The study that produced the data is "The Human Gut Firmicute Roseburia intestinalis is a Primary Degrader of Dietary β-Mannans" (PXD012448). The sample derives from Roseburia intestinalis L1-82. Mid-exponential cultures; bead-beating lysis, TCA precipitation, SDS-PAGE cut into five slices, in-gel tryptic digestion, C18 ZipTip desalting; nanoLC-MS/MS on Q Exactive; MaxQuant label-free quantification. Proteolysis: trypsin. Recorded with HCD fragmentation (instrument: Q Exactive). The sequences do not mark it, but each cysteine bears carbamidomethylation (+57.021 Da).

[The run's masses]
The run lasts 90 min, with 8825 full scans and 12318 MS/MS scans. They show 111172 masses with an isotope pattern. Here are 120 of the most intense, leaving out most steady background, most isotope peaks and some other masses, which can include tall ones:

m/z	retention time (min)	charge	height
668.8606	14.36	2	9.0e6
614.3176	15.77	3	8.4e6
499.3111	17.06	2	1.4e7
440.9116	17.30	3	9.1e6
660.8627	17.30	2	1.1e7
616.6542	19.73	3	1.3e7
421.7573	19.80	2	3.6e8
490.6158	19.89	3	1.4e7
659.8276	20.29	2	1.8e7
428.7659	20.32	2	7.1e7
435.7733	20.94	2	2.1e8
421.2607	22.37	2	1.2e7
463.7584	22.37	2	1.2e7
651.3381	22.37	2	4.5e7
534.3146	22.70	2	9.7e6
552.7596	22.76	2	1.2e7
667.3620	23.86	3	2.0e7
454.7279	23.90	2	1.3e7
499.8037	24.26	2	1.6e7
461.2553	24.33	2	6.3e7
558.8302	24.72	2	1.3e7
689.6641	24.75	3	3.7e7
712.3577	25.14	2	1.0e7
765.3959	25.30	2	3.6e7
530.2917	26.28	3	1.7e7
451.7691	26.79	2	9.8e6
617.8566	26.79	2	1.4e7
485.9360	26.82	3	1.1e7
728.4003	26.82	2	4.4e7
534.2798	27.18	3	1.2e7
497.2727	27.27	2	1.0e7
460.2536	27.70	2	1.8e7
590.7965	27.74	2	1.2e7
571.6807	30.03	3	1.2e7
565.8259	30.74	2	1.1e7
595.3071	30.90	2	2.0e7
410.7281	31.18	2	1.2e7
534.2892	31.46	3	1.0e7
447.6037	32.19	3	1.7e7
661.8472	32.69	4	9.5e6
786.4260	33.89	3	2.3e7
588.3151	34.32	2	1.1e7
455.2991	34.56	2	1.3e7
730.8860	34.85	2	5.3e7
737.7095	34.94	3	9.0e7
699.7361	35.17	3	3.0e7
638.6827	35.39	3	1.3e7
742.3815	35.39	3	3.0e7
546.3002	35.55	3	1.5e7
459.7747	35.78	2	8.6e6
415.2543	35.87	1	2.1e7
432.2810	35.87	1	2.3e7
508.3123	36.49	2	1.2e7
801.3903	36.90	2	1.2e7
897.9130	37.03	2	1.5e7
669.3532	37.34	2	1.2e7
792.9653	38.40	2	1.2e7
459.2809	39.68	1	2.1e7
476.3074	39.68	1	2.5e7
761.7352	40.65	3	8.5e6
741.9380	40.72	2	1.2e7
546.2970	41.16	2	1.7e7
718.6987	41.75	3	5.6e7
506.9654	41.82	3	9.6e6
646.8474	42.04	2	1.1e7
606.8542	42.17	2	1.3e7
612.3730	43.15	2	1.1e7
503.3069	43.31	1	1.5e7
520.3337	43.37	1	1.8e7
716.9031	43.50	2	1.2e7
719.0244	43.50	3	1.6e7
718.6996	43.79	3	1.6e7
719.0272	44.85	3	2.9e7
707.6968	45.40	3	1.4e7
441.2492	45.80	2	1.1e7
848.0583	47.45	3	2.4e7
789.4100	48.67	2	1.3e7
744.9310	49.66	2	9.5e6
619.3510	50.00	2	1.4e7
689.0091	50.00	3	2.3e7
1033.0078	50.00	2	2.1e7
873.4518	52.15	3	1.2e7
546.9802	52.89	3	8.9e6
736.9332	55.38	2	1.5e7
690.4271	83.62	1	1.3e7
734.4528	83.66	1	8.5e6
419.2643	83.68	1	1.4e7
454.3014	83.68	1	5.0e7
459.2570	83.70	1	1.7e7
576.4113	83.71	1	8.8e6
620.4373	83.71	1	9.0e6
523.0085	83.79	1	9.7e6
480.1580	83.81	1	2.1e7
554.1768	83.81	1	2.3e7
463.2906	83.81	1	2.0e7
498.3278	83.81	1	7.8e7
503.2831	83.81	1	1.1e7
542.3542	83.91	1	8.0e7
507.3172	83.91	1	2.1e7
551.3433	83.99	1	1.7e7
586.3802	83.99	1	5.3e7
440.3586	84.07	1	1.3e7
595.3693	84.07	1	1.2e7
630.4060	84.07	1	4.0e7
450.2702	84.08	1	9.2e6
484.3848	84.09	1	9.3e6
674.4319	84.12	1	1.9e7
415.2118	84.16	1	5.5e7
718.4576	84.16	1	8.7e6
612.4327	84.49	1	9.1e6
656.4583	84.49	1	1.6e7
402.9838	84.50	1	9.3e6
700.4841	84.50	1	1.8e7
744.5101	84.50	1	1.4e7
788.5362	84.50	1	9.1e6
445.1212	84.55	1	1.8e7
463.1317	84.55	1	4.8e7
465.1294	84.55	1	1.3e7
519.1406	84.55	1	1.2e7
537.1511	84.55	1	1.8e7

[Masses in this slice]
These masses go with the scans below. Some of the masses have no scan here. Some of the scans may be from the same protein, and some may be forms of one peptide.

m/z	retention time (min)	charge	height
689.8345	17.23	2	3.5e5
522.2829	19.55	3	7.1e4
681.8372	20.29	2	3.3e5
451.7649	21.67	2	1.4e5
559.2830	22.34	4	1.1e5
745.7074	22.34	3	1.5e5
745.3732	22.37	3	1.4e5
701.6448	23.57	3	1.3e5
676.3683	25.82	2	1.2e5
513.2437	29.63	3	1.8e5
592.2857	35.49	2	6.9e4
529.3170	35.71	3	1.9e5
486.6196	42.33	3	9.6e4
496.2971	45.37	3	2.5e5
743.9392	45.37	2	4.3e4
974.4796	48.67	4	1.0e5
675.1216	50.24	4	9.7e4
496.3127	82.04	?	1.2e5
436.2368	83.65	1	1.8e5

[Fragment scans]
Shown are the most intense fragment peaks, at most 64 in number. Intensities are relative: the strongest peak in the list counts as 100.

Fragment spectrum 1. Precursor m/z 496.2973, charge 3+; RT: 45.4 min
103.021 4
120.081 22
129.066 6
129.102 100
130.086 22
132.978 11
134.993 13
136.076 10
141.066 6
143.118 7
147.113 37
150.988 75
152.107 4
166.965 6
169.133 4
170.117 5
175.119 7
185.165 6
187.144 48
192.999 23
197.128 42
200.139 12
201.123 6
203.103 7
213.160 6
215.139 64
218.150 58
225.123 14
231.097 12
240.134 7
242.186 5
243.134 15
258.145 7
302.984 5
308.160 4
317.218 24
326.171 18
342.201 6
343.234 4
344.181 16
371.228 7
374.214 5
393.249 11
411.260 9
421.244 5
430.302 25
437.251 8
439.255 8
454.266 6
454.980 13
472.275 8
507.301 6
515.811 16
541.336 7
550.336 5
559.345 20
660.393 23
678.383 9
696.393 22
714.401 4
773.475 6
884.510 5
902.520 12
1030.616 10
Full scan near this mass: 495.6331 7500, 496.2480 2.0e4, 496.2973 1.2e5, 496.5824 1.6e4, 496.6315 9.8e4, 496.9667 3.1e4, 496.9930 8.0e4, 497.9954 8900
Labelled peaks: y1+ +K (147.113), y2+ +A (218.150), y3+ +V (317.218), y4+ +L (430.302), y5+ +E (559.345), y6+ +T (660.393), y7+ +L (773.475), y8+ +E (902.520), y9+ +K (1030.616), y9++ (515.811), b2+ +EL (243.134), b3+ +T (344.181), b6+ +IKE (714.401), y1-H2O+ (129.102), y1-NH3+ (130.086), y2-H2O+ (200.139), y2-NH3+ (201.123), y5-H2O+ (541.336), y8-H2O+ (884.510), y9-NH3++ (507.301), b2-H2O+ (225.123), b3-H2O+ (326.171), b4-H2O+ (439.255), b6-H2O+ (696.393), a2+ (215.139), int. LV-CO (185.165), int. TE-CO (203.103), int. LV (213.160), int. TE (231.097), int. KE-H2O (240.134), int. IK (242.186), int. KE (258.145), int. ELV (342.201), int. TIK (343.234), int. IKE (371.228), int. TIKE (472.275)
Peptide matches:
- ELTIKELTELVAK, almost certain
Protein: GDP-L-fucose synthase (fcl, C7G786)

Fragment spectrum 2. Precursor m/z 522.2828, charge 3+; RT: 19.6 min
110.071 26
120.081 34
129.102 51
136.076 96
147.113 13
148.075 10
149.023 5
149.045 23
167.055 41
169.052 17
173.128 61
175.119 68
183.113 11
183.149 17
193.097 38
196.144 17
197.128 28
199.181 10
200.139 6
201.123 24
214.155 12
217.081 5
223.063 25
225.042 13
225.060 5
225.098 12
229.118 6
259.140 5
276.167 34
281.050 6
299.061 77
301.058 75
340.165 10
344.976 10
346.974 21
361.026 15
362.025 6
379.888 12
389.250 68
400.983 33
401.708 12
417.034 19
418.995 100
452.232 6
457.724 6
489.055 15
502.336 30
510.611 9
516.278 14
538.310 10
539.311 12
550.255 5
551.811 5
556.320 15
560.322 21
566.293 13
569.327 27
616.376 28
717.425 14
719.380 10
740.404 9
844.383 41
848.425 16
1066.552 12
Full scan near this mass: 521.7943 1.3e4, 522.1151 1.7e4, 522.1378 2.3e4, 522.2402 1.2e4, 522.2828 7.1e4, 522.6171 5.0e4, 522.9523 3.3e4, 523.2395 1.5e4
Labelled peaks: y1+ +R (175.119), y2+ +T (276.167), y3+ +I (389.250), y4+ +I (502.336), y5+ +N (616.376), y6+ +T (717.425), y9+ +EGY (1066.552), y2-NH3+ (259.140), a2+ (214.155), prec-H2O+++ (516.278), immonium Y (136.076)
Peptide matches:
- QLEKEGYTNIITR, almost certain
Protein: GDP-L-fucose synthase (fcl, C7G786)

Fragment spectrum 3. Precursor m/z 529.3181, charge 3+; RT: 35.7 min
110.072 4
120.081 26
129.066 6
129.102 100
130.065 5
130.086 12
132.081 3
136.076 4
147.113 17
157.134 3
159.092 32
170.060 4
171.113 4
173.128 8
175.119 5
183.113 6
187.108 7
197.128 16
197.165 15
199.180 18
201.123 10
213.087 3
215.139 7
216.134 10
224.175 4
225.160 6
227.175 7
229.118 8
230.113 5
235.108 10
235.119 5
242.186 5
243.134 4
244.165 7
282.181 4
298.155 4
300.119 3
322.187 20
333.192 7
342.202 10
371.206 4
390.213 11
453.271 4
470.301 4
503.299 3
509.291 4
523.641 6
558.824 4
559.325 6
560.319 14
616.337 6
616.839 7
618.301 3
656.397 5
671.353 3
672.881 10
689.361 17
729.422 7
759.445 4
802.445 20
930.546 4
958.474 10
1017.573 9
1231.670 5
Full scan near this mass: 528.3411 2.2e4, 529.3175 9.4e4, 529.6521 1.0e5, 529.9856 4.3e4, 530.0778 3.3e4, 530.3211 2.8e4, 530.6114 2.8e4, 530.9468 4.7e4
Labelled peaks: y1+ +K (147.113), y2+ +W (333.192), y3+ +G (390.213), y4+ +L (503.299), y5+ +G (560.319), y6+ +E (689.361), y7+ +L (802.445), y8+ +K (930.546), y9+ +S (1017.573), y9++ (509.291), y10++ +V (558.824), y11+ +D (1231.670), y11++ (616.337), y12++ +L (672.881), y13++ +L (729.422), b2+ +KL (242.186), b4+ +LD (470.301), b6+ +VS (656.397), y1-H2O+ (129.102), y1-NH3+ (130.086), y6-H2O+ (671.353), b2-H2O+ (224.175), b2-NH3+ (225.160), b4-NH3+ (453.271), prec-NH3+++ (523.641), int. LLD (342.202), immonium W (159.092), y11++ 13C (616.839)
Peptide matches:
- KLLDVSKLEGLGWK, almost certain
Protein: GDP-L-fucose synthase (fcl, C7G786)

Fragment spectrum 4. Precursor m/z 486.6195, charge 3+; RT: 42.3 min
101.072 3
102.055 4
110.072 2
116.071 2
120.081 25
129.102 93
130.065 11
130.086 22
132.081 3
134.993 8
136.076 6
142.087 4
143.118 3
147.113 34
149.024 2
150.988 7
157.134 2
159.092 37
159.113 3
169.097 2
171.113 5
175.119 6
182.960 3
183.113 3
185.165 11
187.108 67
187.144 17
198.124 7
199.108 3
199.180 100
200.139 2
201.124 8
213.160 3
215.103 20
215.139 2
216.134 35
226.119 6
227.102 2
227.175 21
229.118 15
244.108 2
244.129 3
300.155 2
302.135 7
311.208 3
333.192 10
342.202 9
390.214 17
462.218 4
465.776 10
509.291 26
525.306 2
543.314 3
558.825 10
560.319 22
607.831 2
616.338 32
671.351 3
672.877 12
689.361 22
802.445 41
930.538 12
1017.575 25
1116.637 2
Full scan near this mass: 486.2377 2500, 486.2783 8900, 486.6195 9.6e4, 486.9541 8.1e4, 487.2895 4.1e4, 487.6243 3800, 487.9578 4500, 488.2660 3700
Against scan 3, this peptide measures about 128.10 Da lighter. Shared peaks include scan 3's y6+, y7+, y8+, y9+, y9++, y10++, y11++ and y12++. Moved by the same mass: scan 3's b4+ to 342.202 (b3+ here).
Labelled peaks: y1+ +K (147.113), y2+ +W (333.192), y3+ +G (390.214), y5+ +GL (560.319), y6+ +E (689.361), y7+ +L (802.445), y8+ +K (930.538), y8++ (465.776), y9+ +S (1017.575), y9++ (509.291), y10+ +V (1116.637), y10++ (558.825), y11++ +D (616.338), y12++ +L (672.877), b2+ +LL (227.175), b3+ +D (342.202), y1-H2O+ (129.102), y1-NH3+ (130.086), y6-H2O+ (671.351), a2+ (199.180), int. GL-CO (143.118), int. VS-CO (159.113), int. VS-H2O (169.097), int. GL (171.113), int. VS (187.108), int. SK-H2O (198.124), int. LD-CO (201.124), int. DV (215.103), int. SK (216.134), int. LD (229.118), int. GW (244.108), int. LEG (300.155), int. DVS (302.135), immonium E (102.055), immonium W (159.092)
Peptide matches:
- LLDVSKLEGLGWK, almost certain
Protein: GDP-L-fucose synthase (fcl, C7G786)

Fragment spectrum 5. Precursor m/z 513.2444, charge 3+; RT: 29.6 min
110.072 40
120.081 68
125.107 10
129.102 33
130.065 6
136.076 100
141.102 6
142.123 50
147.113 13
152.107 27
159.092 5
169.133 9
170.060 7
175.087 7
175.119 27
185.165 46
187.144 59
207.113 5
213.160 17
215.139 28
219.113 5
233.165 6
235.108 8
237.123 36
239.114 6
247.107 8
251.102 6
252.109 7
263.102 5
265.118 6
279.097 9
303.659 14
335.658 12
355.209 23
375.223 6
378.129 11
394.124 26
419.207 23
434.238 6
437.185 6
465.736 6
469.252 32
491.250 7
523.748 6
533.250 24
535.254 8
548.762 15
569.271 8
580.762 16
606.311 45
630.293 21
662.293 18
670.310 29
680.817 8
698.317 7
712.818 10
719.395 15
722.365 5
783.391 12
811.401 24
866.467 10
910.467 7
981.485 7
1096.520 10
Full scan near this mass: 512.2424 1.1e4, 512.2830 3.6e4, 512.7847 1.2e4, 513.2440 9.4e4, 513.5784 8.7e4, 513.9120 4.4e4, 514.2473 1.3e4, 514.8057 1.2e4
Labelled peaks: y1+ +R (175.119), y3+ +PM[Oxidation] (419.207), y4+ +N (533.250), y5+ +H (670.310), y5++ (335.658), y6+ +L (783.391), y7++ +F (465.736), y9++ +DD (580.762), y10++ +Y (662.293), y11++ +T (712.818), b2+ +LT (215.139), y3-CH4SO+ (355.209), y4-CH4SO+ (469.252), y5-CH4SO+ (606.311), y5-CH4SO++ (303.659), y6-CH4SO+ (719.395), y7-CH4SO+ (866.467), y8-CH4SO+ (981.485), y9-CH4SO+ (1096.520), y9-CH4SO++ (548.762), y10-CH4SO++ (630.293), y11-CH4SO++ (680.817), a2+ (187.144), int. DF-CO (235.108), int. TY-CO (237.123), int. TY-H2O (247.107), int. YD-CO (251.102), int. HN (252.109), int. DF (263.102), int. TY (265.118), int. YD (279.097), int. DDF (378.129), int. YDD (394.124), immonium H (110.072), immonium F (120.081), immonium Y (136.076)
Peptide matches:
- LTYDDFLHNPM[Oxidation]R, almost certain
Protein: GDP-L-fucose synthase (fcl, C7G786)

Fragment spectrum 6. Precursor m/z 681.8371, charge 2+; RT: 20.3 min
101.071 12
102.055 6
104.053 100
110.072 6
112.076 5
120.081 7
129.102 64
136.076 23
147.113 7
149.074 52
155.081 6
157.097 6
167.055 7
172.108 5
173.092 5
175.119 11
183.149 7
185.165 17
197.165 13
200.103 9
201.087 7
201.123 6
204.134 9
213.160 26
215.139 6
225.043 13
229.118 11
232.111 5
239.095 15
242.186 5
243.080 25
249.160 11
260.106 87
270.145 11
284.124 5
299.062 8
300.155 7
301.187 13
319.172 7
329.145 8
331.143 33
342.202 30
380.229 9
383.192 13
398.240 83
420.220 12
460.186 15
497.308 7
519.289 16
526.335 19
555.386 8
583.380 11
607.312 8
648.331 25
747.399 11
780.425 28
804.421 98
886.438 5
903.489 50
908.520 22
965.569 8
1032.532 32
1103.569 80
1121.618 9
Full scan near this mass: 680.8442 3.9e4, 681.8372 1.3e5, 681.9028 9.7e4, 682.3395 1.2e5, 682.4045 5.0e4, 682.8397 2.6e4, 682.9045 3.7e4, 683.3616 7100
Labelled peaks: y1+ +R (175.119), y3+ +GS (319.172), y4+ +T (420.220), y5+ +V (519.289), y6+ +E (648.331), y7+ +V (747.399), y8+ +G (804.421), y9+ +V (903.489), y10+ +E (1032.532), y11+ +A (1103.569), b2+ +MQ (260.106), b3+ +A (331.143), b4+ +E (460.186), y12-H2O++ (607.312), b2-NH3+ (243.080), a2+ (232.111), int. VG-CO (129.102), int. VG (157.097), int. QA-CO (172.108), int. AE-CO (173.092), int. QA (200.103), int. AE (201.087), int. VT (201.123), int. EV (229.118), int. AEV (300.155), int. QAE (329.145), immonium Q (101.071), immonium E (102.055), immonium M (104.053)
Peptide matches:
- MQAEVGVEVTGSR, almost certain
Protein: Uncharacterized protein (RIL182_01314, C7GCS0)

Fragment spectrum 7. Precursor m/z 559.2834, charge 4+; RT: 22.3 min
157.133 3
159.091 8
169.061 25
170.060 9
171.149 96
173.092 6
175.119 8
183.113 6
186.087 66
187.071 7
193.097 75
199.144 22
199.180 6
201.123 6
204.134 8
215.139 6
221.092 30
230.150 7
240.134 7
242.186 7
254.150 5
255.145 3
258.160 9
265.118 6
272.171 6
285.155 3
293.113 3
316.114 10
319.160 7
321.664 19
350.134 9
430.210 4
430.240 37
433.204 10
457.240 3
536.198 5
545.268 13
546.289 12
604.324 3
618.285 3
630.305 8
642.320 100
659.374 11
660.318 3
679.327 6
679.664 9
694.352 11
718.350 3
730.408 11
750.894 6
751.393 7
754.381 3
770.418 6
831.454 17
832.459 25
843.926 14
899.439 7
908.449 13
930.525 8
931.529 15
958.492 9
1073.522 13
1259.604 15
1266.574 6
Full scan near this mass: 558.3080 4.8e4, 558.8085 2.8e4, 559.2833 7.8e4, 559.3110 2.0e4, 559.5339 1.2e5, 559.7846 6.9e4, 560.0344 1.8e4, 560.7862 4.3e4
Labelled peaks: y1+ +R (175.119), y2+ +P (272.171), y4+ +GT (430.240), y5+ +D (545.268), y6+ +P (642.320), y6++ (321.664), y7+ +K (770.418), y9+ +ST (958.492), y10+ +D (1073.522), y11+ +W (1259.604), y11++ (630.305), y12++ +K (694.352), y13++ +I (750.894), y15++ +GE (843.926), y16++ +E (908.449), y17+++ +Y (660.318), y18+++ +G (679.327), b2+ +VV (199.144), y2-NH3+ (255.145), y16-H2O++ (899.439), a2+ (171.149), int. EG-H2O (169.061), int. EG (187.071), int. GY-CO (193.097), int. GY (221.092), int. TK (230.150), int. IK (242.186), int. YE-CO (265.118), int. YE (293.113), int. EGE (316.114), int. GYE (350.134), int. KWD (430.210), immonium W (159.091), y18+++ 13C (679.664), y13++ 13C (751.393)
Peptide matches:
- VVGYEGEIKWDSTKPDGTPR, almost certain
Protein: GDP-L-fucose synthase (fcl, C7G786)

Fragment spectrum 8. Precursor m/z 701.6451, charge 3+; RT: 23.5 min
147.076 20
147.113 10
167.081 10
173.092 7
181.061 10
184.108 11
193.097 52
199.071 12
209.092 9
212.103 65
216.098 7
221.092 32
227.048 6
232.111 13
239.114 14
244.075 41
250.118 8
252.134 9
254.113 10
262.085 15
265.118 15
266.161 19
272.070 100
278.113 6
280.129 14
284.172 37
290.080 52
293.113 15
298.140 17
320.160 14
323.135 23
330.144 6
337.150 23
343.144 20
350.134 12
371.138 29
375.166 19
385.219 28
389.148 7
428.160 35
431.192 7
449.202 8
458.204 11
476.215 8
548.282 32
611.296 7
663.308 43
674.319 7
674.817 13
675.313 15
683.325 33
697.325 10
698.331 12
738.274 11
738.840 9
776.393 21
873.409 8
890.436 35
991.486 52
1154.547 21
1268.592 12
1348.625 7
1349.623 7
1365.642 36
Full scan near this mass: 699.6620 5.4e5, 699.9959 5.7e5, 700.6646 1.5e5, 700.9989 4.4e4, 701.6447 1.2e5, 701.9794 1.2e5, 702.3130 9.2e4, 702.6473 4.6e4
Labelled peaks: y1+ +K (147.113), y2+ +H (284.172), y3+ +T (385.219), y4+ +Y (548.282), y5+ +D (663.308), y6+ +I (776.393), y7+ +N (890.436), y8+ +T (991.486), y9+ +Y (1154.547), y10+ +N (1268.592), y11+ +P (1365.642), y11++ (683.325), b2+ +EC (290.080), b3+ +V (389.148), b6+ +GYE (738.274), y2-H2O+ (266.161), y3-H2O++ (184.108), y7-NH3+ (873.409), y11-NH3+ (1348.625), y11-H2O++ (674.319), y11-NH3++ (674.817), y12-H2O++ (738.840), b2-H2O+ (272.070), b3-H2O+ (371.138), b4-H2O+ (428.160), a2+ (262.085), int. GY-CO (193.097), int. PN (212.103), int. TN (216.098), int. GY (221.092), int. TH (239.114), int. NY-CO (250.118), int. YT (265.118), int. NY (278.113), int. YE (293.113), int. VGY (320.160), int. GYE (350.134), int. PNY (375.166), int. VGYE (449.202), int. PNYT (476.215), y11-NH3++ 13C (675.313), y11-NH3+ 13C (1349.623)
Peptide matches:
- ECVGYEPNYTNIDYTHK, almost certain
Protein: Uncharacterized protein (RIL182_01314, C7GCS0)

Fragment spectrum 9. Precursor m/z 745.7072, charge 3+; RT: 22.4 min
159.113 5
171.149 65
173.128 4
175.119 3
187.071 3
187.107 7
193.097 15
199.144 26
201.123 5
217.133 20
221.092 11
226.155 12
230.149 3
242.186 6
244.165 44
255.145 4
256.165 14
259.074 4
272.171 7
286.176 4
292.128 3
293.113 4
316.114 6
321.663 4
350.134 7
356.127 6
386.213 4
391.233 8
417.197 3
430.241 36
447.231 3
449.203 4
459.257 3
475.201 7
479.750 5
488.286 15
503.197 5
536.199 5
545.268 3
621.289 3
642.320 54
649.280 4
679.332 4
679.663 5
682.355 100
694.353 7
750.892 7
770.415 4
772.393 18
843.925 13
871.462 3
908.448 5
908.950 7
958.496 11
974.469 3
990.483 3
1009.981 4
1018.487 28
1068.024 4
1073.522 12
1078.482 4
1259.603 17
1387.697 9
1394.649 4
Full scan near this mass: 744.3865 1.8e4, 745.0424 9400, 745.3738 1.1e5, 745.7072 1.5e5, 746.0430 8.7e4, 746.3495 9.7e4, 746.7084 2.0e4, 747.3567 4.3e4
Labelled peaks: y1+ +R (175.119), y2+ +P (272.171), y4+ +GT (430.241), y5+ +D (545.268), y6+ +P (642.320), y6++ (321.663), y7+ +K (770.415), y8+ +T (871.462), y9+ +S (958.496), y9++ (479.750), y10+ +D (1073.522), y11+ +W (1259.603), y12+ +K (1387.697), y12++ (694.353), y13++ +I (750.892), y15++ +GE (843.925), y16++ +E (908.448), y18++ +GY (1018.487), y18+++ (679.332), y19++ +V (1068.024), b2+ +VV (199.144), b3+ +G (256.165), y2-NH3+ (255.145), y18-NH3++ (1009.981), a2+ (171.149), int. EG (187.071), int. GY-CO (193.097), int. GY (221.092), int. KP (226.155), int. TK (230.149), int. IK (242.186), int. YE (293.113), int. EGE (316.114), int. GYE (350.134), int. VGYE (449.203), y18+++ 13C (679.663), y16++ 13C (908.950)
Peptide matches:
- VVGYEGEIKWDSTKPDGTPR at M+1, almost certain
Protein: GDP-L-fucose synthase (fcl, C7G786)

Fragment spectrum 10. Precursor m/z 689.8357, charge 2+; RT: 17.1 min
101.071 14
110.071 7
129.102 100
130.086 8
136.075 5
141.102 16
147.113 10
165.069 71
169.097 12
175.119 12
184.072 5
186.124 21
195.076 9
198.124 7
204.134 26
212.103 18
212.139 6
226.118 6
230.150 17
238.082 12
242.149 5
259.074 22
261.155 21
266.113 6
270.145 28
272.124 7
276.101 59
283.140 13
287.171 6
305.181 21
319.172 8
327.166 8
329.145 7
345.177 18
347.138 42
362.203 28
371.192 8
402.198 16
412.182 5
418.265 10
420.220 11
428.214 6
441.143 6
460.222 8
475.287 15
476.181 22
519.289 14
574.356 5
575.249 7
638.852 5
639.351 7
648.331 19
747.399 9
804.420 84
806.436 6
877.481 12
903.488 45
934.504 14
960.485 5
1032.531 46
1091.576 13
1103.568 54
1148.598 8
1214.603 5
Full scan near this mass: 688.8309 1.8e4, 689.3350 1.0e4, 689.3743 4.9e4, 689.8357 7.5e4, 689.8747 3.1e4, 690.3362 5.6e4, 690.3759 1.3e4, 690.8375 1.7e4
Relative to scan 6, this peptide measures about 16.00 Da heavier. Shared peaks include scan 6's y4+, y5+, y6+, y7+, y8+, y9+, y10+ and y11+. Shifted by that mass: scan 6's b2+ to 276.101, b3+ to 347.138, b4+ to 476.181.
Labelled peaks: y1+ +R (175.119), y3+ +GS (319.172), y4+ +T (420.220), y5+ +V (519.289), y6+ +E (648.331), y7+ +V (747.399), y8+ +G (804.420), y9+ +V (903.488), y10+ +E (1032.531), y11+ +A (1103.568), b2+ +M[Oxidation]Q (276.101), b3+ +A (347.138), b4+ +E (476.181), b5+ +V (575.249), y12-NH3+ (1214.603), b2-CH4SO+ (212.103), b2-NH3+ (259.074), b3-CH4SO+ (283.140), b4-CH4SO+ (412.182), int. QAE (329.145), int. VTGS (345.177), int. QAEV (428.214), immonium Q (101.071)
Peptide matches:
- M[Oxidation]QAEVGVEVTGSR, almost certain
Protein: Uncharacterized protein (RIL182_01314, C7GCS0)

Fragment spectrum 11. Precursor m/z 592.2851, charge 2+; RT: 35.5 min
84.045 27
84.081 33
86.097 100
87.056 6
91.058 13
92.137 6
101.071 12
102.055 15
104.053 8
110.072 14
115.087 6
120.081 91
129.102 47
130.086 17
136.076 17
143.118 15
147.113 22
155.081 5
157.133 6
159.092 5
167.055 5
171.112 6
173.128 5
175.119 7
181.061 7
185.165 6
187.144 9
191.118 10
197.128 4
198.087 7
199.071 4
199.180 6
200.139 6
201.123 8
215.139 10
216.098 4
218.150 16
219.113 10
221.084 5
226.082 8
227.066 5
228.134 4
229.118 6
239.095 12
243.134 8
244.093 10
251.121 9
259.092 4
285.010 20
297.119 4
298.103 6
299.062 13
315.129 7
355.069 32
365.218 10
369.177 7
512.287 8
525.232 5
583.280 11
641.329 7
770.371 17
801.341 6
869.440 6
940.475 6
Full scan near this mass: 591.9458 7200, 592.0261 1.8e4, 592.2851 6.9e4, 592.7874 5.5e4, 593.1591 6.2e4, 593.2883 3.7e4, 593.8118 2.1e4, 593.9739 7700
Labelled peaks: y1+ +K (147.113), y2+ +A (218.150), y3+ +F (365.218), y4+ +F (512.287), y5+ +E (641.329), y6+ +E (770.371), y7+ +V (869.440), y8+ +A (940.475), b2+ +QD (244.093), b3+ +A (315.129), y1-H2O+ (129.102), y1-NH3+ (130.086), y2-H2O+ (200.139), y2-NH3+ (201.123), b2-H2O+ (226.082), b2-NH3+ (227.066), b3-H2O+ (297.119), b3-NH3+ (298.103), b5-H2O+ (525.232), b7-H2O+ (801.341), a1+ (101.071), a2+ (216.098), prec-H2O++ (583.280), immonium E-H2O (84.045), immonium K-NH3 (84.081), immonium E (102.055), immonium F (120.081)
Peptide matches:
- QDAVEEFFAK, almost certain
Protein: GDP-L-fucose synthase (fcl, C7G786)

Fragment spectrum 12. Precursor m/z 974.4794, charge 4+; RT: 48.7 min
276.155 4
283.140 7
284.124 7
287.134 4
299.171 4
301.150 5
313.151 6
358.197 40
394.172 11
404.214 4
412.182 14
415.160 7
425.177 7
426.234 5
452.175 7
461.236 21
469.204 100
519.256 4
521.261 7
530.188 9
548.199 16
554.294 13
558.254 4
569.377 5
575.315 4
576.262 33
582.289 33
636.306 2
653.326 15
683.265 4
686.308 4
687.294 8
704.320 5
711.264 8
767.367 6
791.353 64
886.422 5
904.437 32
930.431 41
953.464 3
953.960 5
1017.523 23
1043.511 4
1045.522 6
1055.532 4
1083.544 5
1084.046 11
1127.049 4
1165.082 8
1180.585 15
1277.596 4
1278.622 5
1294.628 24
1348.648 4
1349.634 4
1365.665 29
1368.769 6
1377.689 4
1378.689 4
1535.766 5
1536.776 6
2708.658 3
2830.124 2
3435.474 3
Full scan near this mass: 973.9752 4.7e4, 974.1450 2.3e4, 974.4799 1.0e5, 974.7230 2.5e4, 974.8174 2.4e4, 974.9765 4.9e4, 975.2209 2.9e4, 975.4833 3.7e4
Labelled peaks: y5+ (569.377), y12+ (1368.769), y19++ (1083.544), y20++ +Y (1165.082), y22++ +NL (1278.622), y24++ +PT (1377.689), b5+ (548.199), b6+ +Y (711.264), b4-H2O+ (415.160), b5-H2O+ (530.188), a6+ (683.265), y19++ 13C (1084.046)
Peptide matches:
- [Gln->pyro-Glu]-QYGTDYISVMPTNLYGPNDNYHPEHSHVLPALIR, about even
Protein: GDP-L-fucose synthase (fcl, C7G786), if the peptide is right

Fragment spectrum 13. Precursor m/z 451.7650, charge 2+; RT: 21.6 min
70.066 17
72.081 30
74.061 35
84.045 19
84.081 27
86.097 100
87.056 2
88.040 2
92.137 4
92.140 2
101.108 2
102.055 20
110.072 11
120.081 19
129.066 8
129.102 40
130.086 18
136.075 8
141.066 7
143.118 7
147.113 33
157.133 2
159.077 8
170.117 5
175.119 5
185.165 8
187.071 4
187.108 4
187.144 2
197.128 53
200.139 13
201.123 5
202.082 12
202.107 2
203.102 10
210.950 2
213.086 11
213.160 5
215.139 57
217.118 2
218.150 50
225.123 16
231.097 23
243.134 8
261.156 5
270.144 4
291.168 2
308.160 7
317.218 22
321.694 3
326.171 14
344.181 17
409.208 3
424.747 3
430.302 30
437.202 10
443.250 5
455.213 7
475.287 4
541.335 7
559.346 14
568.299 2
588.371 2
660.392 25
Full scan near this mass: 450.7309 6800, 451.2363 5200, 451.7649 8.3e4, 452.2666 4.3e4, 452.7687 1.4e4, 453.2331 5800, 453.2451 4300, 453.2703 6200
Relative to scan 1, the neutral mass is about 584.35 Da lighter. Shared peaks include scan 1's b2+, b3+, y1+, y2+, y3+, y4+, y5+ and y6+.
Labelled peaks: y1+ +K (147.113), y2+ +A (218.150), y3+ +V (317.218), y4+ +L (430.302), y5+ +E (559.346), y6+ +T (660.392), b2+ +EL (243.134), b3+ +T (344.181), y1-H2O+ (129.102), y1-NH3+ (130.086), y2-H2O+ (200.139), y2-NH3+ (201.123), y5-H2O+ (541.335), y6-H2O++ (321.694), b2-H2O+ (225.123), b3-H2O+ (326.171), b4-H2O+ (455.213), b5-H2O+ (568.299), a1+ (102.055), a2+ (215.139), prec-NH3++ (443.250), int. LV-CO (185.165), int. TE-CO (203.102), int. TE-H2O (213.086), int. LV (213.160), int. TE (231.097), immonium V (72.081), immonium T (74.061), immonium E-H2O (84.045), immonium K-NH3 (84.081), immonium L/I (86.097), immonium K (101.108)
Peptide matches:
- ELTELVAK, almost certain
Protein: GDP-L-fucose synthase (fcl, C7G786)

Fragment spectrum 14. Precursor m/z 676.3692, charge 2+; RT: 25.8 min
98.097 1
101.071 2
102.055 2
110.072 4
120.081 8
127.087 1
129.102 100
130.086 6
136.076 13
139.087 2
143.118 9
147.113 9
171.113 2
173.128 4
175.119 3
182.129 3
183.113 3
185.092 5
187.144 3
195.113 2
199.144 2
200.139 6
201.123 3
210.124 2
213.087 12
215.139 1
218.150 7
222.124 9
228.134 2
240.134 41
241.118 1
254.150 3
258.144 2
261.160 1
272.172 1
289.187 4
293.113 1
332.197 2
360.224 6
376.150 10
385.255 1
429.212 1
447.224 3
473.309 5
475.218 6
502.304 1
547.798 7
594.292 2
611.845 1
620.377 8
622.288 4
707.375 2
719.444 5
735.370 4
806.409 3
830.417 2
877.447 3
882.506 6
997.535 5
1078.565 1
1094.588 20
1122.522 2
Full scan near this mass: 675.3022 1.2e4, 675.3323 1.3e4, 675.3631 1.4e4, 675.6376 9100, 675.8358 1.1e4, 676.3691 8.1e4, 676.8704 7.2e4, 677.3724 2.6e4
Labelled peaks: y1+ +K (147.113), y2+ +A (218.150), y3+ +A (289.187), y4+ +A (360.224), y5+ +L (473.309), y6+ +F (620.377), y7+ +V (719.444), y8+ +Y (882.506), y9+ +D (997.535), y10+ +P (1094.588), y10++ (547.798), y11++ +K (611.845), b2+ +EK (258.144), y1-H2O+ (129.102), y1-NH3+ (130.086), y2-H2O+ (200.139), y2-NH3+ (201.123), b2-H2O+ (240.134), b2-NH3+ (241.118), a1+ (102.055), int. PD-CO (185.092), int. PD (213.087), int. FL (261.160), int. FLA (332.197), int. PDY (376.150), int. PDYV (475.218), int. PDYVF (622.288), int. PDYVFL (735.370), immonium F (120.081), immonium Y (136.076)
Peptide matches:
- EKPDYVFLAAAK, almost certain
Protein: GDP-L-fucose synthase (fcl, C7G786)

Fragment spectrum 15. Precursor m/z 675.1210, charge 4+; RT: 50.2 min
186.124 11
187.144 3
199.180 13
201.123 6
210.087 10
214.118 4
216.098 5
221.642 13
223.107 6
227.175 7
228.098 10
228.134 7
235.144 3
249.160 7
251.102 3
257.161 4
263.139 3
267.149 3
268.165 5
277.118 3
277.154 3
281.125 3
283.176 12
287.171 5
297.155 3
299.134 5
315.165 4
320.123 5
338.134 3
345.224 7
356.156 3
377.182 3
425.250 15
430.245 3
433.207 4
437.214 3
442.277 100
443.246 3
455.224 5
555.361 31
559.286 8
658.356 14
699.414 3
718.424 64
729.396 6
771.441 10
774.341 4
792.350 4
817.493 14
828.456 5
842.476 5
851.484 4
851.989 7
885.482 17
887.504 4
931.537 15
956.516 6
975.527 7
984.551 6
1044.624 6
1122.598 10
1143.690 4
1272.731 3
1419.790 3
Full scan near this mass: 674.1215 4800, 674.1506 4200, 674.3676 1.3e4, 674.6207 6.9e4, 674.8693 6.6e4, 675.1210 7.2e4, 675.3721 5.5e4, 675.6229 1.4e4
Labelled peaks: y3+ +AVR (345.224), y4+ +P (442.277), y4++ (221.642), y5+ +I (555.361), y6+ +Y (718.424), y7+ +V (817.493), y8+ +N (931.537), y9+ +L (1044.624), y10+ +V (1143.690), y11+ +E (1272.731), y12+ +F (1419.790), y15++ +PGK (851.484), y2-NH3+ (257.161), y4-NH3+ (425.250), y15-H2O++ (842.476), b3-H2O+ (228.098), b4-H2O+ (299.134), b5-H2O+ (356.156), b6-H2O+ (455.224), b9-H2O+ (792.350), int. GK (186.124), int. SI (201.123), int. NV (214.118), int. SAG (216.098), int. SY-CO (223.107), int. LN (228.134), int. VY-CO (235.144), int. YI-CO (249.160), int. SY (251.102), int. VY (263.139), int. PAV (268.165), int. FE (277.118), int. YI (277.154), int. PGK (283.176), int. SAGV (315.165), int. SYS-H2O (320.123), int. SYS (338.134), int. NVY (377.182), int. PGKF (430.245), int. PGKFE (559.286), int. PGKFEV (658.356), y15++ 13C (851.989)
Peptide matches:
- GTSAGVSYSIAPGKFEVLNVYIPAVR at M+2, highly likely
Protein: Uncharacterized protein (RIL182_01314, C7GCS0)

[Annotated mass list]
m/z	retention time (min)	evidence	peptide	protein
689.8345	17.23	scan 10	M[Oxidation]QAEVGVEVTGSR	Uncharacterized protein (C7GCS0)
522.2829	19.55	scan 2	QLEKEGYTNIITR	fcl
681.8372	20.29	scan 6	MQAEVGVEVTGSR	Uncharacterized protein (C7GCS0)
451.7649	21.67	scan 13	ELTELVAK	fcl
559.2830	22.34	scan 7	VVGYEGEIKWDSTKPDGTPR	fcl
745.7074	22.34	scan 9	VVGYEGEIKWDSTKPDGTPR at M+1	fcl
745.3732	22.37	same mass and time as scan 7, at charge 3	VVGYEGEIKWDSTKPDGTPR	fcl
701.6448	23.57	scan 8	ECVGYEPNYTNIDYTHK	Uncharacterized protein (C7GCS0)
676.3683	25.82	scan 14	EKPDYVFLAAAK	fcl
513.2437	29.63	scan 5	LTYDDFLHNPM[Oxidation]R	fcl
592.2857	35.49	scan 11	QDAVEEFFAK	fcl
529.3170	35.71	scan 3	KLLDVSKLEGLGWK	fcl
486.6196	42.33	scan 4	LLDVSKLEGLGWK	fcl
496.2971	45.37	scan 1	ELTIKELTELVAK	fcl
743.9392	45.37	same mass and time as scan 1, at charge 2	ELTIKELTELVAK	fcl
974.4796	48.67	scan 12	[Gln->pyro-Glu]-QYGTDYISVMPTNLYGPNDNYHPEHSHVLPALIR (uncertain)	fcl, if the peptide is right
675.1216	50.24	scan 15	GTSAGVSYSIAPGKFEVLNVYIPAVR at M+2	Uncharacterized protein (C7GCS0)
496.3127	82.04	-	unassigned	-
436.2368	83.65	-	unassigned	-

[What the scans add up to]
- Scans 1, 2, 3, 4, 5, 7, 9, 11, 13 and 14: 9 peptides of GDP-L-fucose synthase (fcl, C7G786). These scans cover residues 28-40, 50-71, 247-293 and 304-315 of its 318 residues. Scan 12 may belong here too.
- Scans 6, 8, 10 and 15: 3 peptides of Uncharacterized protein (RIL182_01314, C7GCS0). These scans cover residues 42-58, 107-119 and 124-149 of its 215 residues.